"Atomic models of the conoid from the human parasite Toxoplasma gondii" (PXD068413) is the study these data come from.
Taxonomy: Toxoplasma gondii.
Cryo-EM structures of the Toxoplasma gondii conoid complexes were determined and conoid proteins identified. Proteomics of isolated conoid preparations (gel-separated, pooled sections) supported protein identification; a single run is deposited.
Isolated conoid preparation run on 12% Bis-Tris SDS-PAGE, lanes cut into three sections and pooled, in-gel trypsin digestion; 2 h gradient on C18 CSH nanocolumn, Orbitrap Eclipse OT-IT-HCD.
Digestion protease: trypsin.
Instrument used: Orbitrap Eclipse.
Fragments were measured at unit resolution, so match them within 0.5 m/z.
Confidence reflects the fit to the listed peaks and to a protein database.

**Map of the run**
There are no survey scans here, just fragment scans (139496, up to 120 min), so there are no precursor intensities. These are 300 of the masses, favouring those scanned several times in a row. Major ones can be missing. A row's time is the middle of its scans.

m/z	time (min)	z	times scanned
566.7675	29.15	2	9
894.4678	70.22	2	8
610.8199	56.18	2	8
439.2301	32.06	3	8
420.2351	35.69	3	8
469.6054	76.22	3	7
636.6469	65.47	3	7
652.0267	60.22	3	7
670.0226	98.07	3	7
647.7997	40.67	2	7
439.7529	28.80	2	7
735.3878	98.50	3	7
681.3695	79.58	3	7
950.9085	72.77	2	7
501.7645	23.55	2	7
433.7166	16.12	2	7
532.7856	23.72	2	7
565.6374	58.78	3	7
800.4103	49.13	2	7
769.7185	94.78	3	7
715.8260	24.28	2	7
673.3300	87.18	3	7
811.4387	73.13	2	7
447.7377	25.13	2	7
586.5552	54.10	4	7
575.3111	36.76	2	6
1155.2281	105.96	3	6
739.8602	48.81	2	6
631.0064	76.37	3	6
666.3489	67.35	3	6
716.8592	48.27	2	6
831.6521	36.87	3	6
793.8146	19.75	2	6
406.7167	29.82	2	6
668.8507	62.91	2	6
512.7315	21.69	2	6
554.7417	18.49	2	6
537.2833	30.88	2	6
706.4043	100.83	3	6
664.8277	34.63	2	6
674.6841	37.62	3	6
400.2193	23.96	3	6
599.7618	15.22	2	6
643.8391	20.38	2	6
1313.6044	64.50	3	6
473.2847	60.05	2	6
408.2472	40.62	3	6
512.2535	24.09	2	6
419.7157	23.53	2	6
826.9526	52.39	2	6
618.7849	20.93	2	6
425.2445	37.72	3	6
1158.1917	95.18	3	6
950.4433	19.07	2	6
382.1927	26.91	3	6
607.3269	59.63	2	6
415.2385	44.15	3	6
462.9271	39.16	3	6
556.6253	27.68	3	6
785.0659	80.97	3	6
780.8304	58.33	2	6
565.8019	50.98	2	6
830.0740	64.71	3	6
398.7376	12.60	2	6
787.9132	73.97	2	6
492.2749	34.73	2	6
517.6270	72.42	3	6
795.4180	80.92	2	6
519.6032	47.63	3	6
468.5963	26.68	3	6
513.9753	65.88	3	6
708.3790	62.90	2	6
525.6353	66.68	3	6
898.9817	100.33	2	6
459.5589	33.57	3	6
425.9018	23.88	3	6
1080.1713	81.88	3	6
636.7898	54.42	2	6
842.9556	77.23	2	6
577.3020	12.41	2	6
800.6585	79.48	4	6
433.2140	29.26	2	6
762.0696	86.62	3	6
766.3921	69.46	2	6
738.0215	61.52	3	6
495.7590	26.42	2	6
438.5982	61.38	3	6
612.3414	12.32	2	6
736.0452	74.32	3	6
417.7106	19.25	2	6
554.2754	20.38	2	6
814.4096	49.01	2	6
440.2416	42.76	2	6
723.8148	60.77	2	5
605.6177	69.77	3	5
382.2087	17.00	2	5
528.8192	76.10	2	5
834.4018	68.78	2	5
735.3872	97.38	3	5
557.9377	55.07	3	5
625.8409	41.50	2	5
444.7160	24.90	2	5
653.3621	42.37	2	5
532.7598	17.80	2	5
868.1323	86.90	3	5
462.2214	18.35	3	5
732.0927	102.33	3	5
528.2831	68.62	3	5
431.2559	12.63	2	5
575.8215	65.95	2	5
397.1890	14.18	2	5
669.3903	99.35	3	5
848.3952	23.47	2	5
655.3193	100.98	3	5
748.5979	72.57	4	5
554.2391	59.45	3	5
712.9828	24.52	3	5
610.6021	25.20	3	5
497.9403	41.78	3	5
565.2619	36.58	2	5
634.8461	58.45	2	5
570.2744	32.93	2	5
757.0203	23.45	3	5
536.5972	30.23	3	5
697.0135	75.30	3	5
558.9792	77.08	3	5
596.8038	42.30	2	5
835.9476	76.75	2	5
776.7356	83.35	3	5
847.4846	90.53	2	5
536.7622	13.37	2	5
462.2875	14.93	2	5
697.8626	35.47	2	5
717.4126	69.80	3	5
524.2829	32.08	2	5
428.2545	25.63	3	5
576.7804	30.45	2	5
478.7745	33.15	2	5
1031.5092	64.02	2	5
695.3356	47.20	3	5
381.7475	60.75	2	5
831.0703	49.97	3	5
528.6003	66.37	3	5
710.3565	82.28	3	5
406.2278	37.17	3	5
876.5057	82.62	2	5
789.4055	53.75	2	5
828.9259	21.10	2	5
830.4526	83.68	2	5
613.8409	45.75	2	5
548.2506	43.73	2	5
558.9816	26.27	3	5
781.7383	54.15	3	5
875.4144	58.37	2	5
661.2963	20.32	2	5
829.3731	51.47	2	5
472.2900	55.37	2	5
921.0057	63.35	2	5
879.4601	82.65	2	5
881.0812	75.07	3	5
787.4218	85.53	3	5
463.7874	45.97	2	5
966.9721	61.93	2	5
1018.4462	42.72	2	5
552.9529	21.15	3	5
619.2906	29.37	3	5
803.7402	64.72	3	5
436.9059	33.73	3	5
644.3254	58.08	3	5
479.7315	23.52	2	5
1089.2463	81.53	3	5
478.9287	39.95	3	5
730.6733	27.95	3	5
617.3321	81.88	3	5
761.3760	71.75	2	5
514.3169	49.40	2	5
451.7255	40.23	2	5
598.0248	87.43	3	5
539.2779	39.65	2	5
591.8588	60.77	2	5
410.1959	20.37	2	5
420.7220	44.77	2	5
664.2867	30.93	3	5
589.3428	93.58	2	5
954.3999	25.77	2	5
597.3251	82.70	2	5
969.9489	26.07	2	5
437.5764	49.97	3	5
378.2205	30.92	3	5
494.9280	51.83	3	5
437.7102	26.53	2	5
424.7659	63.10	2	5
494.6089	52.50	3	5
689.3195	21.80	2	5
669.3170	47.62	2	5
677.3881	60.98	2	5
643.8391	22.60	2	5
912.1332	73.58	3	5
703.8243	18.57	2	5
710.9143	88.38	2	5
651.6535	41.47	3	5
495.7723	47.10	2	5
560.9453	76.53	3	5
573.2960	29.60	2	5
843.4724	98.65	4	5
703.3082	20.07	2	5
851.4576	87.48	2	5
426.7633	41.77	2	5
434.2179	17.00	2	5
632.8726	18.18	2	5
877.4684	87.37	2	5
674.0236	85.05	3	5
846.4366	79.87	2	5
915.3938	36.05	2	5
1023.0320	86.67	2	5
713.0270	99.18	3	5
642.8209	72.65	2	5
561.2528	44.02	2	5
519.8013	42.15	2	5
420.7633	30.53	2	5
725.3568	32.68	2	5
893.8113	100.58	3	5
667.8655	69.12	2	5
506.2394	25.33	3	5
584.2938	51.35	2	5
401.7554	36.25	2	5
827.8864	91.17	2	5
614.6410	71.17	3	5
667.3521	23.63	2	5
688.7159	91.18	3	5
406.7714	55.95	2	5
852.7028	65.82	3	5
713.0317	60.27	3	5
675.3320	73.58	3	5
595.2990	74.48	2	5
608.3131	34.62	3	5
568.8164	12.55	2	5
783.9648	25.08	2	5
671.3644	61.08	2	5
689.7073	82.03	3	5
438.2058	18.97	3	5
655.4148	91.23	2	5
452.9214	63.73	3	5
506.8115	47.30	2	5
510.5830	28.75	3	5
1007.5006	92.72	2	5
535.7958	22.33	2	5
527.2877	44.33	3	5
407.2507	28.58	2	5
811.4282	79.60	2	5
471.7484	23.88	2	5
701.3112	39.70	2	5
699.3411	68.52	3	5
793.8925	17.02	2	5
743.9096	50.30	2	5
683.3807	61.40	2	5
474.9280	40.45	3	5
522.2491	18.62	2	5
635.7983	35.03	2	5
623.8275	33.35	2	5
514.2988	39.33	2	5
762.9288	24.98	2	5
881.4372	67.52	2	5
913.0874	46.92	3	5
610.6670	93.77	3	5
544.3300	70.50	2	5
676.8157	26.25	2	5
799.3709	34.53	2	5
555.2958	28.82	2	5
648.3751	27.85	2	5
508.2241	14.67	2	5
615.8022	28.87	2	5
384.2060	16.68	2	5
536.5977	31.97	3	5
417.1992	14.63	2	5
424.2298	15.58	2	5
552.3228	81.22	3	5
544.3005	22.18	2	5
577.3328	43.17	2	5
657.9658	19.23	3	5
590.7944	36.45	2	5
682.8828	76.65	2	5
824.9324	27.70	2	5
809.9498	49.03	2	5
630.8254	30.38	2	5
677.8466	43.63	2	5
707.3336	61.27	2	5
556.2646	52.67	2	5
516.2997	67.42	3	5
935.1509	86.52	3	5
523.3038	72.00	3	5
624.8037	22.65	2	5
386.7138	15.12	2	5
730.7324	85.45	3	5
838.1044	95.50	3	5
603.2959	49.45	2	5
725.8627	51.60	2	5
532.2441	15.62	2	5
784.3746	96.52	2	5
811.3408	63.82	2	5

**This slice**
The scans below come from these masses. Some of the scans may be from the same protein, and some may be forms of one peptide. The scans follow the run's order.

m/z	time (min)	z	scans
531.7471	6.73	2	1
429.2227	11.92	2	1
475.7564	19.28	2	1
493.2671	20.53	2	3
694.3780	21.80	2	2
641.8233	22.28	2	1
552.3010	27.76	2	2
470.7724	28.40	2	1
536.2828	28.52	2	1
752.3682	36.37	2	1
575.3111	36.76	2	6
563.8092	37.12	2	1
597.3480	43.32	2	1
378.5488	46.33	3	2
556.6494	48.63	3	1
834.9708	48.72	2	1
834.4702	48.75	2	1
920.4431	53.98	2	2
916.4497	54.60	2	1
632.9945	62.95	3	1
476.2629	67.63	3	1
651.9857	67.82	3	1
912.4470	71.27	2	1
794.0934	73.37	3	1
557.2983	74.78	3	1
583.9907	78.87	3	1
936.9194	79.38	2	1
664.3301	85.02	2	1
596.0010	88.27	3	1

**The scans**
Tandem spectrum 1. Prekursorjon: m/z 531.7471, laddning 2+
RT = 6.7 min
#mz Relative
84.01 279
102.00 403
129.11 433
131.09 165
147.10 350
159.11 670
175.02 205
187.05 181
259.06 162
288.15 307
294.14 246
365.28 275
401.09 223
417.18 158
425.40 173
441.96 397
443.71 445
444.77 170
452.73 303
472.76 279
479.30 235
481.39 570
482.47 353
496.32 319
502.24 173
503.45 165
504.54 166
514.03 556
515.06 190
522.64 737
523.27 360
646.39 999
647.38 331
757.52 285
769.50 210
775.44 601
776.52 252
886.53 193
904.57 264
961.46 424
Interpreted peaks:
ion	m/z
y1 +K	147.10
y2 +F	294.14
y3 +A	365.28
y4 +H	502.24
y6 +GS	646.39
y7 +E	775.44
y8 +E	904.57
y8++	452.73
y9 +G	961.46
y9++	481.39
b2 +TG	159.11
b3 +E	288.15
b4 +E	417.18
y1-H2O	129.11
y8-H2O	886.53
a2	131.09
precursor-H2O++	522.64
y6 13C	647.38
y7 13C	776.52
Assignment: TGEEGSHAFK, 99%
From: Inner membrane complex protein IMC2A (IMC2A, S8G6H2)

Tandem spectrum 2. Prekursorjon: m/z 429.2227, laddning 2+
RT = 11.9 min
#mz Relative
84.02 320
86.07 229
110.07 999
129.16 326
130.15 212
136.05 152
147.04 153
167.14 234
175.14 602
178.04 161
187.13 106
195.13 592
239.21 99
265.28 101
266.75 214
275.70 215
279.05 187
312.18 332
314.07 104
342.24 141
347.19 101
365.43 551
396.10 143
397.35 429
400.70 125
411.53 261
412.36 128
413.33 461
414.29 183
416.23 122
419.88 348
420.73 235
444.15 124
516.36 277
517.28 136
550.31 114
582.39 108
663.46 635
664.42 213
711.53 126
Interpreted peaks:
ion	m/z
y1 +R	175.14
y5	516.36
y6 +F	663.46
b2 +GH	195.13
b3 +F	342.24
b4 +A	413.33
a2	167.14
Imm-H	110.07
y6 13C	664.42
Assignment: GHFAQAAR, 85%
From: Protein FAM98A (TGME49_293230, A0A125YK91)

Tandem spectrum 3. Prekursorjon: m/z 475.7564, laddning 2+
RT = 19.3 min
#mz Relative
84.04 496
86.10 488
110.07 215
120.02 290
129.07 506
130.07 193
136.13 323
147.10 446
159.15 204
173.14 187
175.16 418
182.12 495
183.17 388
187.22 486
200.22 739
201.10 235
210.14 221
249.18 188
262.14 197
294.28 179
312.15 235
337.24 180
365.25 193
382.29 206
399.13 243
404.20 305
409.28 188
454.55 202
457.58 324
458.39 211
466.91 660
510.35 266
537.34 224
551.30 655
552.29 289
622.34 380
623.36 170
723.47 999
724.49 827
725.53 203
Interpreted peaks:
ion	m/z
y1 +R	175.16
y4 +TGA	404.20
y5 +F	551.30
y6 +A	622.34
y7 +T	723.47
b2-H2O	210.14
b3-NH3	312.15
b4-H2O	382.29
a2	200.22
precursor-H2O++	466.91
Imm-F	120.02
y5 13C	552.29
y6 13C	623.36
Assignment: QVTAFTGAR, 95%
From: Kinetochore protein SPC25 (TGME49_232430, S8GK34)

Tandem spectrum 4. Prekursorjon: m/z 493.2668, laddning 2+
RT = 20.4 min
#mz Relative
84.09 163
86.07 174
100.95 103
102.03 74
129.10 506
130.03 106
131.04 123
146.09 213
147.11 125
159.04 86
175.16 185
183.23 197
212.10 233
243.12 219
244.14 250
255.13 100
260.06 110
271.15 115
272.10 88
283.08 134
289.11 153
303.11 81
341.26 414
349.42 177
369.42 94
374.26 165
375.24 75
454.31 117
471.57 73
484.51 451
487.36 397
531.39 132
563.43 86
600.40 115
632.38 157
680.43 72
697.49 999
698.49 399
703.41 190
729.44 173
Interpreted peaks:
ion	m/z
y1 +R	175.16
y2 +Q	303.11
y3 +A	374.26
y4 +L	487.36
y4++	244.14
y5 +I	600.40
y6 +P	697.49
y6++	349.42
b2 +QC(cam)	289.11
y6-NH3	680.43
b2-H2O	271.15
precursor-H2O++	484.51
Imm-L/I	86.07
y6 13C	698.49
Assignment: QC(cam)PILAQR, 99%
From: Inner membrane complex protein IMC2A (IMC2A, S8G6H2)

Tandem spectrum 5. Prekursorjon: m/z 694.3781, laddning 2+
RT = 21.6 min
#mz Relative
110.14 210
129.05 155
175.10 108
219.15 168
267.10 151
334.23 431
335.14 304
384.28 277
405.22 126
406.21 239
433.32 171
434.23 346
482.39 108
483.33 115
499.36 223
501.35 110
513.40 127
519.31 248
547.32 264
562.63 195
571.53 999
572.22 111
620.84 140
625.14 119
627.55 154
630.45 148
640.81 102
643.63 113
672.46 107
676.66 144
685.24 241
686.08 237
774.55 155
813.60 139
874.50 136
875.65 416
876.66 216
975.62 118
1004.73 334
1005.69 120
Interpreted peaks:
ion	m/z
y1 +R	175.10
y5	499.36
y6 +K	627.55
y7 +F	774.55
y8 +T	875.65
y9 +E	1004.73
y10++ +H	571.53
b3 +FVH	384.28
b4 +E	513.40
y5-NH3	482.39
a2	219.15
Imm-H	110.14
y8 13C	876.66
y9 13C	1005.69
Assignment: FVHETFKPVGAR, 99%
From: Inner membrane complex protein IMC2A (IMC2A, S8G6H2)

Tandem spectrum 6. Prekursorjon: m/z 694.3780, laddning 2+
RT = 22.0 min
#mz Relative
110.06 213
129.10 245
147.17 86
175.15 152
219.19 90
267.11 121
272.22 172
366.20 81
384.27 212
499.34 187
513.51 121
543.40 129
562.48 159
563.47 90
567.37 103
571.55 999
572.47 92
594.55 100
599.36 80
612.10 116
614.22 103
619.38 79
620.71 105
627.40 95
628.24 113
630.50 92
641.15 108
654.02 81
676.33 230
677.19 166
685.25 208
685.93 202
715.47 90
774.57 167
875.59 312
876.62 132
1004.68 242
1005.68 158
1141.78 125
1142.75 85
The same precursor as scan 5 and at about the same time. Shared peaks include scan 5's b3, y1, y5, y6, y7, y8, y9 and y10++.
Interpreted peaks:
ion	m/z
y1 +R	175.15
y5	499.34
y6 +K	627.40
y7 +F	774.57
y8 +T	875.59
y9 +E	1004.68
y10 +H	1141.78
y10++	571.55
b3 +FVH	384.27
b9++	543.40
y11-H2O++	612.10
b3-H2O	366.20
a2	219.19
Imm-H	110.06
y8 13C	876.62
y9 13C	1005.68
Assignment: FVHETFKPVGAR, 99%
From: Inner membrane complex protein IMC2A (IMC2A, S8G6H2)

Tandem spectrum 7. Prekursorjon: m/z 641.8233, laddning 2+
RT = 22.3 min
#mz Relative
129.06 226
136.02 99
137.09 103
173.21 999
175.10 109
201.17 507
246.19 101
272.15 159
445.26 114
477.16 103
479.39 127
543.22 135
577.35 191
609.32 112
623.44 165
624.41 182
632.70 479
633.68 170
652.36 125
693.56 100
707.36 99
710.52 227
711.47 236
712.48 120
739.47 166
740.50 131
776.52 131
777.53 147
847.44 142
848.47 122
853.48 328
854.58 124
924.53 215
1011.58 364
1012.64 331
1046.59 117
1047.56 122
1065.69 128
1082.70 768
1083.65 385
Interpreted peaks:
ion	m/z
y1 +R	175.10
y2 +A	246.19
y6	652.36
y7 +S	739.47
y8 +N	853.48
y9 +A	924.53
y10 +S	1011.58
y11 +A	1082.70
b2 +TV	201.17
b3 +A	272.15
a2	173.21
precursor-H2O++	632.70
y8 13C	854.58
y11 13C	1083.65
Assignment: TVASANSTFSAAR, 99%
From: Protein FAM98A (TGME49_293230, A0A125YK91)

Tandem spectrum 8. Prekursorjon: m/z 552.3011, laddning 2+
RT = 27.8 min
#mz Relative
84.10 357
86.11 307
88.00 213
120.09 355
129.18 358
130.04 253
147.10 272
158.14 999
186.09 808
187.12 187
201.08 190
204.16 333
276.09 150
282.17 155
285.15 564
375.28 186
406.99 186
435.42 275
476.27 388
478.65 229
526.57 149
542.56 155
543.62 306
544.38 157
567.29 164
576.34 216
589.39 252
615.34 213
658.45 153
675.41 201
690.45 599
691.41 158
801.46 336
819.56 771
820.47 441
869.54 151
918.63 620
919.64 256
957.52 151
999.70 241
Interpreted peaks:
ion	m/z
y1 +K	147.10
y2 +E	276.09
y3 +V	375.28
y4 +T	476.27
y5 +I	589.39
y6 +T	690.45
y7 +E	819.56
y8 +V	918.63
b2 +NA	186.09
b3 +V	285.15
b9	957.52
y1-H2O	129.18
a2	158.14
precursor-H2O++	543.62
Imm-L/I	86.11
y6 13C	691.41
y7 13C	820.47
y8 13C	919.64
Assignment: NAVETITVEK, 99%
From: Inner membrane complex protein IMC2A (IMC2A, S8G6H2)

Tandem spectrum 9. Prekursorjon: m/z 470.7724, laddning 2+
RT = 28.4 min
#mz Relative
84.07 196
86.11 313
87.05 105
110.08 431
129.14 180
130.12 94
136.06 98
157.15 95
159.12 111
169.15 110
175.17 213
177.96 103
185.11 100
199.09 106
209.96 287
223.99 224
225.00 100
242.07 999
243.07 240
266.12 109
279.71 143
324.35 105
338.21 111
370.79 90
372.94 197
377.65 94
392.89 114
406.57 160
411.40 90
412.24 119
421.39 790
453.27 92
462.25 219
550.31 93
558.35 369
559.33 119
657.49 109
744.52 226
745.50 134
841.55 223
Interpreted peaks:
ion	m/z
y1 +R	175.17
y3 +VF	421.39
y4 +H	558.35
y4++	279.71
y5 +V	657.49
y6 +S	744.52
y6++	372.94
y7 +P	841.55
y1-H2O	157.15
b3-H2O	266.12
a2	169.15
Imm-H	110.08
y4 13C	559.33
y6 13C	745.50
Assignment: VPSVHVFR, 95%
From: Inner membrane complex protein IMC2A (IMC2A, S8G6H2)

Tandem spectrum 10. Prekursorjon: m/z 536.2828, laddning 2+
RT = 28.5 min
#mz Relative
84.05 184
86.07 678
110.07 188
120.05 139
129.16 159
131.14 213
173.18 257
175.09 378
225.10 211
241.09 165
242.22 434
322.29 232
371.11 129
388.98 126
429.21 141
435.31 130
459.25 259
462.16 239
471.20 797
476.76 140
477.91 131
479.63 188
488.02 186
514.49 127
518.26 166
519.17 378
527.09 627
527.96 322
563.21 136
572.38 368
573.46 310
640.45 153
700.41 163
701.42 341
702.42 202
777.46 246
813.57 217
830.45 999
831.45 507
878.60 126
Interpreted peaks:
ion	m/z
y1 +R	175.09
y3 +FH	459.25
y4 +L	572.38
y5 +E	701.42
y6 +E	830.45
b2 +LQ	242.22
b3 +E	371.11
b2-NH3	225.10
precursor-H2O++	527.09
Imm-H	110.07
Imm-F	120.05
y5 13C	702.42
y6 13C	831.45
Assignment: LQEELFHR, 95%
From: Inner membrane complex protein IMC2A (IMC2A, S8G6H2)

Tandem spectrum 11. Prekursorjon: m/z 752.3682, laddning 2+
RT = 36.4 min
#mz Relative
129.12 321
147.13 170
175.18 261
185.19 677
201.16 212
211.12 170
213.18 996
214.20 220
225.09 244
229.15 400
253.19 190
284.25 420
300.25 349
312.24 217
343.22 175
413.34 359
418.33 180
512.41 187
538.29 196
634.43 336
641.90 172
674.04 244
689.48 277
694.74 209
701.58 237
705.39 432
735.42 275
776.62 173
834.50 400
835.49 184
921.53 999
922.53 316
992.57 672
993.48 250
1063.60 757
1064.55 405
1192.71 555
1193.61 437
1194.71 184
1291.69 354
Interpreted peaks:
ion	m/z
y1 +R	175.18
y4 +AGD	418.33
y6 +SE	634.43
y7 +A	705.39
y8 +E	834.50
y9 +S	921.53
y10 +A	992.57
y11 +A	1063.60
y12 +E	1192.71
y13 +V	1291.69
b2 +VL	213.18
b3 +V	312.24
b5 +EA	512.41
a2	185.19
a3	284.25
y8 13C	835.49
y9 13C	922.53
y10 13C	993.48
y11 13C	1064.55
y12 13C	1193.61
Assignment: VLVEAASEASEAGDR, 99%
From: Translation initiation factor IF-3 protein (TGME49_258630, S8F3Z5)

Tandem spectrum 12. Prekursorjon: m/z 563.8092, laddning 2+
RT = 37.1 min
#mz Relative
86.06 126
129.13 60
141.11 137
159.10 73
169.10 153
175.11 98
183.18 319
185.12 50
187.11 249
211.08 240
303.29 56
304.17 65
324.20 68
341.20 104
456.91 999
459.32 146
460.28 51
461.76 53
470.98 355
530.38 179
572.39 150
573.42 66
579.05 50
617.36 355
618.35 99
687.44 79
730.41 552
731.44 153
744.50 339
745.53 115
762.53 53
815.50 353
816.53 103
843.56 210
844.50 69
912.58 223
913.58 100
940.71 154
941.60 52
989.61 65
Interpreted peaks:
ion	m/z
y1 +R	175.11
y2 +E	304.17
y4 +PE	530.38
y5 +S	617.36
y6 +L	730.41
y7 +L	843.56
y8 +P	940.71
y8++	470.98
b2 +VS	187.11
y8-H2O++	461.76
b2-H2O	169.10
a2	159.10
Imm-L/I	86.06
y5 13C	618.35
y6 13C	731.44
y7 13C	844.50
y8 13C	941.60
Assignment: VSPLLSPEER, 99%
From: Inner membrane complex protein IMC2A (IMC2A, S8G6H2)

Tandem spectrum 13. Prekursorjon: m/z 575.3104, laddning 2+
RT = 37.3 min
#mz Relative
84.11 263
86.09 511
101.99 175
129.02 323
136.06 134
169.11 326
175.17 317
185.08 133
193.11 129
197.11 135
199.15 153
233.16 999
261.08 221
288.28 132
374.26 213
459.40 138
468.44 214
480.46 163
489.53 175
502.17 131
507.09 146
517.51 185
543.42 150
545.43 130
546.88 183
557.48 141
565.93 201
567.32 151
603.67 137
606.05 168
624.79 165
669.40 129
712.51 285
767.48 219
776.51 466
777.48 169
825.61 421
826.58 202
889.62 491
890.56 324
Interpreted peaks:
ion	m/z
y1 +R	175.17
y2 +I	288.28
y6	776.51
y7 +L	889.62
y8++ +I	502.17
b2 +M(ox)I	261.08
b3 +L	374.26
a2	233.16
Imm-L/I	86.09
y6 13C	777.48
y7 13C	890.56
Assignment: M(ox)ILNM(ox)QVIR, 98%
From: Inner membrane complex protein IMC2A (IMC2A, S8G6H2)

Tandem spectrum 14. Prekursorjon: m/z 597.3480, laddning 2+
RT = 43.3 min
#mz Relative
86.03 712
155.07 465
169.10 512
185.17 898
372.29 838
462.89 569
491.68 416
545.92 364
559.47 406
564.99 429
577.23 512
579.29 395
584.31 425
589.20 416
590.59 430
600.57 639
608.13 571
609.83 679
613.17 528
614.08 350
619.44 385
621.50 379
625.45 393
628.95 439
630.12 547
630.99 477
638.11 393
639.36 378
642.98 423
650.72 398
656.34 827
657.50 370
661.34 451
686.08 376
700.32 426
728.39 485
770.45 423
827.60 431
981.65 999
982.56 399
Interpreted peaks:
ion	m/z
y3 +PQK	372.29
y5 +DL	600.57
y6 +Q	728.39
y7 +V	827.60
y8++ +P	462.89
y9 +G	981.65
a2	185.17
y9 13C	982.56
Assignment: LVGPVQDLPQK, 99%
From: Inner membrane complex protein IMC2A (IMC2A, S8G6H2)

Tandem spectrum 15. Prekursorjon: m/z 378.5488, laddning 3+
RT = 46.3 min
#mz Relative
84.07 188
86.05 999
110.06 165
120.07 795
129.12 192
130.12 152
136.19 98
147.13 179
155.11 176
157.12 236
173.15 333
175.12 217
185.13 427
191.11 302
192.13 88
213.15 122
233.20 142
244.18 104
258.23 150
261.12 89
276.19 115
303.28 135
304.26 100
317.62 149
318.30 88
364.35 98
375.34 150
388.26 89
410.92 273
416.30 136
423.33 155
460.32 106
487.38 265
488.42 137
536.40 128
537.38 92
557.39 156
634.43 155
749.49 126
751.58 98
Interpreted peaks:
ion	m/z
y1 +R	175.12
y2 +K	303.28
y3 +L	416.30
y4 +A	487.38
y4++	244.18
y5 +F	634.43
y5++	317.62
y6 +D	749.49
y6++	375.34
y7++ +A	410.92
y1-H2O	157.12
a2	173.15
Imm-L/I	86.05
Imm-F	120.07
Assignment: EALADFALKR, 99%
From: Protein FAM98A (TGME49_293230, A0A125YK91)

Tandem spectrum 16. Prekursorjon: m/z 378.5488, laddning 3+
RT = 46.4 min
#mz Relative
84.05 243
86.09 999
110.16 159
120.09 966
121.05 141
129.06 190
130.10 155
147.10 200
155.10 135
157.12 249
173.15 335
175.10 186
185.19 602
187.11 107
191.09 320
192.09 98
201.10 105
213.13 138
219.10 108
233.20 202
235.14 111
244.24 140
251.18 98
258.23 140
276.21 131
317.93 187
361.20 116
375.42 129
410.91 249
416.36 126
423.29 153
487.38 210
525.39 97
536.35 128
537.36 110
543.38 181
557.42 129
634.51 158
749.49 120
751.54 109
The same precursor as scan 15 and at about the same time. Shared peaks include scan 15's y3, y4, y4++, y5, y5++, y6, y6++ and y7++.
Interpreted peaks:
ion	m/z
y1 +R	175.10
y3 +LK	416.36
y4 +A	487.38
y4++	244.24
y5 +F	634.51
y5++	317.93
y6 +D	749.49
y6++	375.42
y7++ +A	410.91
b2 +EA	201.10
y1-H2O	157.12
a2	173.15
Imm-L/I	86.09
Imm-F	120.09
Assignment: EALADFALKR, 99%
From: Protein FAM98A (TGME49_293230, A0A125YK91)

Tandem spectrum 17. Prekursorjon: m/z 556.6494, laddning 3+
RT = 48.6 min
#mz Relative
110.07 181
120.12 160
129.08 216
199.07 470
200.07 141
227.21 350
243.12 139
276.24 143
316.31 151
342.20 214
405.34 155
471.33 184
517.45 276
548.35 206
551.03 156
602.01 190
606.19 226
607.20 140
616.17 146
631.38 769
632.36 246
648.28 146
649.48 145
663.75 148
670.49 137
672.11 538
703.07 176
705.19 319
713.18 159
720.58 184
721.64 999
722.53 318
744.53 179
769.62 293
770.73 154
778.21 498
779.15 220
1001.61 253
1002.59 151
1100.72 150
Interpreted peaks:
ion	m/z
y2 +TR	276.24
y3 +E	405.34
y5 +PE	631.38
y5++	316.31
y6 +L	744.53
y8 +EK	1001.61
y9 +V	1100.72
y11++ +NQ	672.11
y12++ +V	721.64
y13++ +L	778.21
b2 +IL	227.21
a2	199.07
y8 13C	1002.59
Assignment: ILVNQVEKLPEETR, 99%
From: Inner membrane complex protein IMC2A (IMC2A, S8G6H2)

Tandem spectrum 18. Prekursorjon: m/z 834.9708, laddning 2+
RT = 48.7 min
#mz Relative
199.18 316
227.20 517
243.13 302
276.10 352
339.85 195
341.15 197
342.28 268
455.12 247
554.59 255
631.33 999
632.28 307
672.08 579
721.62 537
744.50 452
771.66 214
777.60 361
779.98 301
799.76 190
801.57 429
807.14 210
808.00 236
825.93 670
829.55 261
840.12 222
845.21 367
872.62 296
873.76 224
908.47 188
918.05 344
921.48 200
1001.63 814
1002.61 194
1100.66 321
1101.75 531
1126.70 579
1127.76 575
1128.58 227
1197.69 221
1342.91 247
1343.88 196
Interpreted peaks:
ion	m/z
y2 +TR	276.10
y5 +PEE	631.33
y6 +L	744.50
y7 +K	872.62
y8 +E	1001.63
y9 +V	1100.66
y11 +NQ	1342.91
y11++	672.08
y12++ +V	721.62
b2 +IL	227.20
a2	199.18
precursor-H2O++	825.93
y5 13C	632.28
y8 13C	1002.61
y11 13C	1343.88
Assignment: ILVNQVEKLPEETR selected as M+1, 99%
From: Inner membrane complex protein IMC2A (IMC2A, S8G6H2)

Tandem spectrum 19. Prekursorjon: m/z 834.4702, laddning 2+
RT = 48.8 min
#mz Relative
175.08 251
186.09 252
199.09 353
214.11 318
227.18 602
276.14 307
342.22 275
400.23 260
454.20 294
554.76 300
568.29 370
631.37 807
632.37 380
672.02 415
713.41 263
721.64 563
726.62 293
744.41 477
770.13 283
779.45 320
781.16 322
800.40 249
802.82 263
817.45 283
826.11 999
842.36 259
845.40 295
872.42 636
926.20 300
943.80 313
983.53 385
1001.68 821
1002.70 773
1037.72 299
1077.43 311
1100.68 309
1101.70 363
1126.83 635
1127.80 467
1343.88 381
The same neutral mass as scan 17, at another charge and at about the same time. Recurring here: scan 17's b2, y2, y5, y6, y8, y9, y11++ and y12++.
Interpreted peaks:
ion	m/z
y1 +R	175.08
y2 +T	276.14
y5 +PEE	631.37
y6 +L	744.41
y7 +K	872.42
y8 +E	1001.68
y9 +V	1100.68
y11++ +NQ	672.02
y12++ +V	721.64
b2 +IL	227.18
b5 +VNQ	568.29
b9	1037.72
a2	199.09
y5 13C	632.37
Assignment: ILVNQVEKLPEETR, 99%
From: Inner membrane complex protein IMC2A (IMC2A, S8G6H2)

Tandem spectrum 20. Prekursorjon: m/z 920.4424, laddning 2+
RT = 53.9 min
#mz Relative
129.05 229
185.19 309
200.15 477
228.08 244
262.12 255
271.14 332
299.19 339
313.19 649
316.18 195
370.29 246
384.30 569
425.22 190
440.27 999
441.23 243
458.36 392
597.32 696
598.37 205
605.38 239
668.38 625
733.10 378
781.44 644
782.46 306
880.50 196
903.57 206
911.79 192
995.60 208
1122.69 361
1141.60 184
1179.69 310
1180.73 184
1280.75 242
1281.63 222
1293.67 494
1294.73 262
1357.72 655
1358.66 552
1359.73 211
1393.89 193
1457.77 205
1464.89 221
Interpreted peaks:
ion	m/z
y2 +DK	262.12
y3 +Y	425.22
y5 +GD	597.32
y6 +A	668.38
y7 +L	781.44
y8 +V	880.50
y10 +M(ox)N	1141.60
y12 +SE	1357.72
b2 +IA	185.19
b3 +Q	313.19
b4 +A	384.30
precursor-H2O++	911.79
y5 13C	598.37
y7 13C	782.46
y12 13C	1358.66
Assignment: IAQAVSEM(ox)NVLAGDYDK, 99%
From: Inner membrane complex protein IMC2A (IMC2A, S8G6H2)

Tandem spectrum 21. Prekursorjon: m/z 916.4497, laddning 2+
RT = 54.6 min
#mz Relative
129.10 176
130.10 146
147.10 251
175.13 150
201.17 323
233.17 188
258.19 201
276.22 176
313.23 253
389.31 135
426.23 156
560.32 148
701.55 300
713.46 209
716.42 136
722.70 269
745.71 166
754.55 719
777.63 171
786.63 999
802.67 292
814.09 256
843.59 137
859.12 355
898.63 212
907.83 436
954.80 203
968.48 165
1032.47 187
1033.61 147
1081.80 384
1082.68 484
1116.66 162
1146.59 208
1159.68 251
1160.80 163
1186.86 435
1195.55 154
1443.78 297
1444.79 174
Interpreted peaks:
ion	m/z
y1 +K	147.10
y2 +E	276.22
y3 +L	389.31
y6 +PTE	716.42
y10	1159.68
y12++ +EL	701.55
y14++ +SD	802.67
y15++ +I	859.12
b5	560.32
b10	1116.66
b13 +PTE	1443.78
b13++	722.70
b15++ +LE	843.59
y1-H2O	129.10
y2-H2O	258.19
b11-H2O	1195.55
a2	201.17
precursor-H2O++	907.83
y10 13C	1160.80
b13 13C	1444.79
Assignment: DISDELGTREPTELEK, 99%
From: Inner membrane complex protein IMC2A (IMC2A, S8G6H2)

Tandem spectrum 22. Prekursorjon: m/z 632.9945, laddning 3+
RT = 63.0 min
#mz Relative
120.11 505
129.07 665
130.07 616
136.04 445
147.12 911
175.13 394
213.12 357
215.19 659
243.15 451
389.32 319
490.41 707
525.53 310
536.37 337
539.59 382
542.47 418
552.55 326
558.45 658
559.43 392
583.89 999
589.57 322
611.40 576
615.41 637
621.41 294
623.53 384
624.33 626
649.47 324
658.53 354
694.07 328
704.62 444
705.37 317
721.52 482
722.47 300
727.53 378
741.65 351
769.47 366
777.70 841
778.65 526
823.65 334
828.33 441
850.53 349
Interpreted peaks: nothing assigned
Assignment: no confident match

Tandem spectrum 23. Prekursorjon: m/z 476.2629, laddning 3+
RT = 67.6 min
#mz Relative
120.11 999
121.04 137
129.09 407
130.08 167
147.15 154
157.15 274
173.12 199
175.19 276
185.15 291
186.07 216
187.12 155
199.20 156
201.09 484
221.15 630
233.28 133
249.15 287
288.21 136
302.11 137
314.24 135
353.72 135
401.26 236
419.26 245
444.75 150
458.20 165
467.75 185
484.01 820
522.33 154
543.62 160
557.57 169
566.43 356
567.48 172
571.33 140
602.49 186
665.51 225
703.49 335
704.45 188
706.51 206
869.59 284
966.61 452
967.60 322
Interpreted peaks:
ion	m/z
y1 +K	147.15
y4 +SGK	419.26
y5 +F	566.43
y6 +V	665.51
y8 +GF	869.59
y9 +P	966.61
y9++	484.01
y10++ +F	557.57
b2 +IA	185.15
b3 +E	314.24
y1-H2O	129.09
y4-H2O	401.26
a2	157.15
Imm-F	120.11
y5 13C	567.48
y9 13C	967.60
Assignment: IAEFPGFVFSGKK, 99%
From: WD domain, G-beta repeat-containing protein (TGME49_312260, A0A125YNP4)

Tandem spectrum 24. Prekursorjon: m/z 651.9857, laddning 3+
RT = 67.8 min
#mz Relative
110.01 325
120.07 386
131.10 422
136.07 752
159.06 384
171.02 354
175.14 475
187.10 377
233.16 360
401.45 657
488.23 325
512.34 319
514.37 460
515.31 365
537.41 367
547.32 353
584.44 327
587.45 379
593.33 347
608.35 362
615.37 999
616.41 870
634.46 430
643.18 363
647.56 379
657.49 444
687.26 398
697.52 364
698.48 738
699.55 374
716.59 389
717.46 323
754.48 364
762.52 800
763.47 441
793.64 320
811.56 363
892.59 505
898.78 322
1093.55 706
Interpreted peaks:
ion	m/z
y1 +R	175.14
y3 +LL	401.45
y6 +M(ox)TL	762.52
y15++	898.78
b2 +SA	159.06
b7	716.59
b10 +M(ox)DD	1093.55
b10++	547.32
a2	131.10
y4 or b5	514.37
b6 or y5	615.37
Imm-H	110.01
Imm-F	120.07
y6 13C	763.47
Assignment: SAAFHTTM(ox)DDVM(ox)TLLLR, 99%
From: Inner membrane complex protein IMC2A (IMC2A, S8G6H2)

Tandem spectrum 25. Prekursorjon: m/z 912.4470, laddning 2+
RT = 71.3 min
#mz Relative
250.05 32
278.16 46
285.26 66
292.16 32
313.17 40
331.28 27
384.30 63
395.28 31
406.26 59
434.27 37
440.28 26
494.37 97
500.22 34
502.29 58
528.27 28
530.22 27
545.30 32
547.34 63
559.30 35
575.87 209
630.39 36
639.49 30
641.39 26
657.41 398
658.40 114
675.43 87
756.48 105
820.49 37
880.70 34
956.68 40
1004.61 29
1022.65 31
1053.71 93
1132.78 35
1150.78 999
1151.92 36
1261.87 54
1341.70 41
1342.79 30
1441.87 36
Against scan 20, this peptide measures about 15.99 Da lighter. Shared peaks include that scan's b3 and b4. Moved by the same mass: that scan's y12 to 1341.70.
Interpreted peaks:
ion	m/z
y12	1341.70
y14++ +AV	756.48
y15++ +Q	820.49
b3 +IAQ	313.17
b4 +A	384.30
a3	285.26
y12 13C	1342.79
Assignment: IAQAVSEMNVLAGDYDK, 90%
From: Inner membrane complex protein IMC2A (IMC2A, S8G6H2)

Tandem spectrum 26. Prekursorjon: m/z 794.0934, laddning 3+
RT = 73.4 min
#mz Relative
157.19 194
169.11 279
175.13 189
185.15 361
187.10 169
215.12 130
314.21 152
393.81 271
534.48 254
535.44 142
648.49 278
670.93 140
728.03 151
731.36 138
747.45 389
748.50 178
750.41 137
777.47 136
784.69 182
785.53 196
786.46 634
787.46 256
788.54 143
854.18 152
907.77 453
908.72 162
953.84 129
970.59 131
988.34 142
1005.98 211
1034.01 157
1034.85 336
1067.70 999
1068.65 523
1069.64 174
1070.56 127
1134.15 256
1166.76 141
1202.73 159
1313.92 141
Interpreted peaks:
ion	m/z
y1 +R	175.13
y7	786.46
y7++	393.81
y9 +AL	970.59
y10 +P	1067.70
y10++	534.48
y11 +V	1166.76
y18++	907.77
y20++ +PV	1005.98
y20+++	670.93
y21++ +G	1034.01
y23++ +AE	1134.15
b2 +IA	185.15
b3 +E	314.21
b14-H2O++	648.49
a2 or y1-H2O	157.19
y7 13C	787.46
y10 13C	1068.65
Assignment: IAEGPVPASAHALVPALPVNDADR, 90%
From: Protein FAM98A (TGME49_293230, A0A125YK91)

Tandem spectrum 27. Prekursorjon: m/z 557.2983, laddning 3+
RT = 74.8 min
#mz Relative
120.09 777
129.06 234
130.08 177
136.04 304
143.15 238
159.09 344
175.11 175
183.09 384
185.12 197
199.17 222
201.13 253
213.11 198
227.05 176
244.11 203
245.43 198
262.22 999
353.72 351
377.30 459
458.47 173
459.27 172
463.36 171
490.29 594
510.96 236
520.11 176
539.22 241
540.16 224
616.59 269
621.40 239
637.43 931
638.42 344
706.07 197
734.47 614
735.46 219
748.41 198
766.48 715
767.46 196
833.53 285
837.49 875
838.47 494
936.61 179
Interpreted peaks:
ion	m/z
y1 +R	175.11
y2 +S	262.22
y3 +D	377.30
y4 +I	490.29
y5 +F	637.43
y6 +E	766.48
y7 +A	837.49
y8 +V	936.61
b4	458.47
b5 +Y	621.40
b6 +L	734.47
b7 +V	833.53
y6-H2O or b13++	748.41
Imm-F	120.09
Imm-Y	136.04
y5 13C	638.42
b6 13C	735.46
y6 13C	767.46
y7 13C	838.47
Assignment: LTKDYLVAEFIDSR, 99%
From: Inner membrane complex protein IMC2A (IMC2A, S8G6H2)

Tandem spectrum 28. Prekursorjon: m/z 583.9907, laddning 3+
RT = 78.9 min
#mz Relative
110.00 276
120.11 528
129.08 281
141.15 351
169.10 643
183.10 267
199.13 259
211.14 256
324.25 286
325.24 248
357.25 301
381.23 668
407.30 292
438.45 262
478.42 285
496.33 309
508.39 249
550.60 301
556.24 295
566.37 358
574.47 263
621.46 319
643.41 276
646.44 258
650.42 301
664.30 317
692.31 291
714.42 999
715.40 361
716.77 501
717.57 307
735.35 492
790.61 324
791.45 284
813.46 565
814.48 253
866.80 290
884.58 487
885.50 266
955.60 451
Interpreted peaks:
ion	m/z
y3 +PHK	381.23
y4 +D	496.33
y5 +M(ox)	643.41
y6 +A	714.42
y7 +V	813.46
y7++	407.30
y8 +A	884.58
y9 +A	955.60
y10+++ +I	357.25
y14++	735.35
b2 +AP	169.10
b5 +LLL	508.39
b9	866.80
y1-H2O	129.08
a2	141.15
y9++ or y4-H2O	478.42
Imm-H	110.00
y6 13C	715.40
y7 13C	814.48
y8 13C	885.50
Assignment: APLLLSSIAAVAM(ox)DPHK, 99%
From: WD domain, G-beta repeat-containing protein (TGME49_312260, A0A125YNP4)

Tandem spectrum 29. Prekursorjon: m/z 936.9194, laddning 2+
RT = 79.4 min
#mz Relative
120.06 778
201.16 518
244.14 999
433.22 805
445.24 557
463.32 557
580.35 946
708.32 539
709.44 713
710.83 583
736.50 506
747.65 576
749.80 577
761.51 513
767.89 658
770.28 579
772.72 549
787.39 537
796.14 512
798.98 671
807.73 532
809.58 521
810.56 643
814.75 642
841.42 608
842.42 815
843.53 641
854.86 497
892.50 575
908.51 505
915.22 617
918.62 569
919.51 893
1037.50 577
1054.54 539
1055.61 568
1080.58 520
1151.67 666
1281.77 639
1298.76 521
Interpreted peaks: nothing assigned
Assignment: unassigned

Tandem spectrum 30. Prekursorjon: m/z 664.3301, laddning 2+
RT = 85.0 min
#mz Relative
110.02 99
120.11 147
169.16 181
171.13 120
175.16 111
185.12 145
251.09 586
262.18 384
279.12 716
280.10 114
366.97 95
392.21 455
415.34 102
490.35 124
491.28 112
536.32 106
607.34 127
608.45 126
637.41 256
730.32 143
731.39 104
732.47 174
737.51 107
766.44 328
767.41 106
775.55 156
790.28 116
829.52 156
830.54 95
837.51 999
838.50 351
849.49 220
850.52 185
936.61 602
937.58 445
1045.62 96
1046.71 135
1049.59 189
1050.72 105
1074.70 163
Relative to scan 27, the neutral mass is about 342.23 Da lighter. Recurring here: scan 27's y1, y2, y4, y5, y6, y7 and y8. Moved by the same mass: that scan's b5 to 279.12 (b2 here), b6 to 392.21 (b3 here), b7 to 491.28 (b4 here).
Interpreted peaks:
ion	m/z
y1 +R	175.16
y2 +S	262.18
y4 +ID	490.35
y5 +F	637.41
y6 +E	766.44
y7 +A	837.51
y8 +V	936.61
y9 +L	1049.59
b2 +DY	279.12
b3 +L	392.21
b4 +V	491.28
a2	251.09
Imm-F	120.11
y6 13C	767.41
y8 13C	937.58
y9 13C	1050.72
Assignment: DYLVAEFIDSR, 99%
From: Inner membrane complex protein IMC2A (IMC2A, S8G6H2)

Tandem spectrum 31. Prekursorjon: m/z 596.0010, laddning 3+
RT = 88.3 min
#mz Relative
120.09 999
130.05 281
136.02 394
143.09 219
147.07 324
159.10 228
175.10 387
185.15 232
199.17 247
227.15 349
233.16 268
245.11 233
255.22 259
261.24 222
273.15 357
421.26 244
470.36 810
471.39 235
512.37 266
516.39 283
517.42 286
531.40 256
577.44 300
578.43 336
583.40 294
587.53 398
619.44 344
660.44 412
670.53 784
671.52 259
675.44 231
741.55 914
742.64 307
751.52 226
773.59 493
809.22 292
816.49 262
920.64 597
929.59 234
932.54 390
Interpreted peaks:
ion	m/z
y1 +R	175.10
y4 +PVV	470.36
y5 +L	583.40
y6 +S	670.53
y7 +A	741.55
y14++	751.52
b5	512.37
b9	932.54
Imm-F	120.09
y4 13C	471.39
y6 13C	671.52
y7 13C	742.64
Assignment: VQGNLFASDIASLPVVR, 99%
From: Translation initiation factor IF-3 protein (TGME49_258630, S8F3Z5)

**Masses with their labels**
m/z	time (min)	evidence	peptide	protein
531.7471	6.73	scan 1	TGEEGSHAFK	IMC2A
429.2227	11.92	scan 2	GHFAQAAR	Protein FAM98A (A0A125YK91)
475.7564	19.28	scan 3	QVTAFTGAR	Kinetochore protein SPC25 (S8GK34)
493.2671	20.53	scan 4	QC(cam)PILAQR	IMC2A
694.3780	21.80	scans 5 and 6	FVHETFKPVGAR	IMC2A
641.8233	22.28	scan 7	TVASANSTFSAAR	Protein FAM98A (A0A125YK91)
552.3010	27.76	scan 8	NAVETITVEK	IMC2A
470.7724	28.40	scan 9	VPSVHVFR	IMC2A
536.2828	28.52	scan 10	LQEELFHR	IMC2A
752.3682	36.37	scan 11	VLVEAASEASEAGDR	Translation initiation factor IF-3 protein (S8F3Z5)
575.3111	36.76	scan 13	M(ox)ILNM(ox)QVIR	IMC2A
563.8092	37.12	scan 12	VSPLLSPEER	IMC2A
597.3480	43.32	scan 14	LVGPVQDLPQK	IMC2A
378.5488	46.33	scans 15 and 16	EALADFALKR	Protein FAM98A (A0A125YK91)
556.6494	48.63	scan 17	ILVNQVEKLPEETR	IMC2A
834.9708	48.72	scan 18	ILVNQVEKLPEETR selected as M+1	IMC2A
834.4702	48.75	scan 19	ILVNQVEKLPEETR	IMC2A
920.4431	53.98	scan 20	IAQAVSEM(ox)NVLAGDYDK	IMC2A
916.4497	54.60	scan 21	DISDELGTREPTELEK	IMC2A
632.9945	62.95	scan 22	unknown	-
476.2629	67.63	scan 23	IAEFPGFVFSGKK	WD domain, G-beta repeat-containing protein (A0A125YNP4)
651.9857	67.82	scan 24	SAAFHTTM(ox)DDVM(ox)TLLLR	IMC2A
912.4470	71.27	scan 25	IAQAVSEMNVLAGDYDK	IMC2A
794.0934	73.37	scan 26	IAEGPVPASAHALVPALPVNDADR	Protein FAM98A (A0A125YK91)
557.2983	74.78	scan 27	LTKDYLVAEFIDSR	IMC2A
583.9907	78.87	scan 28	APLLLSSIAAVAM(ox)DPHK	WD domain, G-beta repeat-containing protein (A0A125YNP4)
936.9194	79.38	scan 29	unknown	-
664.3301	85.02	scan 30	DYLVAEFIDSR	IMC2A
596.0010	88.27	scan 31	VQGNLFASDIASLPVVR	Translation initiation factor IF-3 protein (S8F3Z5)

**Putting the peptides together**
- Scans 1, 4, 5, 6, 8, 9, 10, 12, 13, 14, 17, 18, 19, 20, 21, 24, 25, 27 and 30: 15 peptides of Inner membrane complex protein IMC2A (IMC2A, S8G6H2). These scans cover residues 122-138, 222-231, 269-276, 372-381, 745-758, 818-825, 872-888, 954-962, 1104-1117, 1142-1157, 1287-1296, 1302-1312, 1439-1446 and 1473-1484 of its 1491 residues.
- Scans 2, 7, 15, 16 and 26: 4 peptides of Protein FAM98A (TGME49_293230, A0A125YK91). These scans cover residues 91-100, 177-184, 186-209 and 375-387 of its 459 residues.
- Scans 11 and 31: 2 peptides of Translation initiation factor IF-3 protein (TGME49_258630, S8F3Z5). These scans cover residues 212-243 of its 540 residues.
- Scans 23 and 28: 2 peptides of WD domain, G-beta repeat-containing protein (TGME49_312260, A0A125YNP4). These scans cover residues 345-357 and 364-380 of its 915 residues.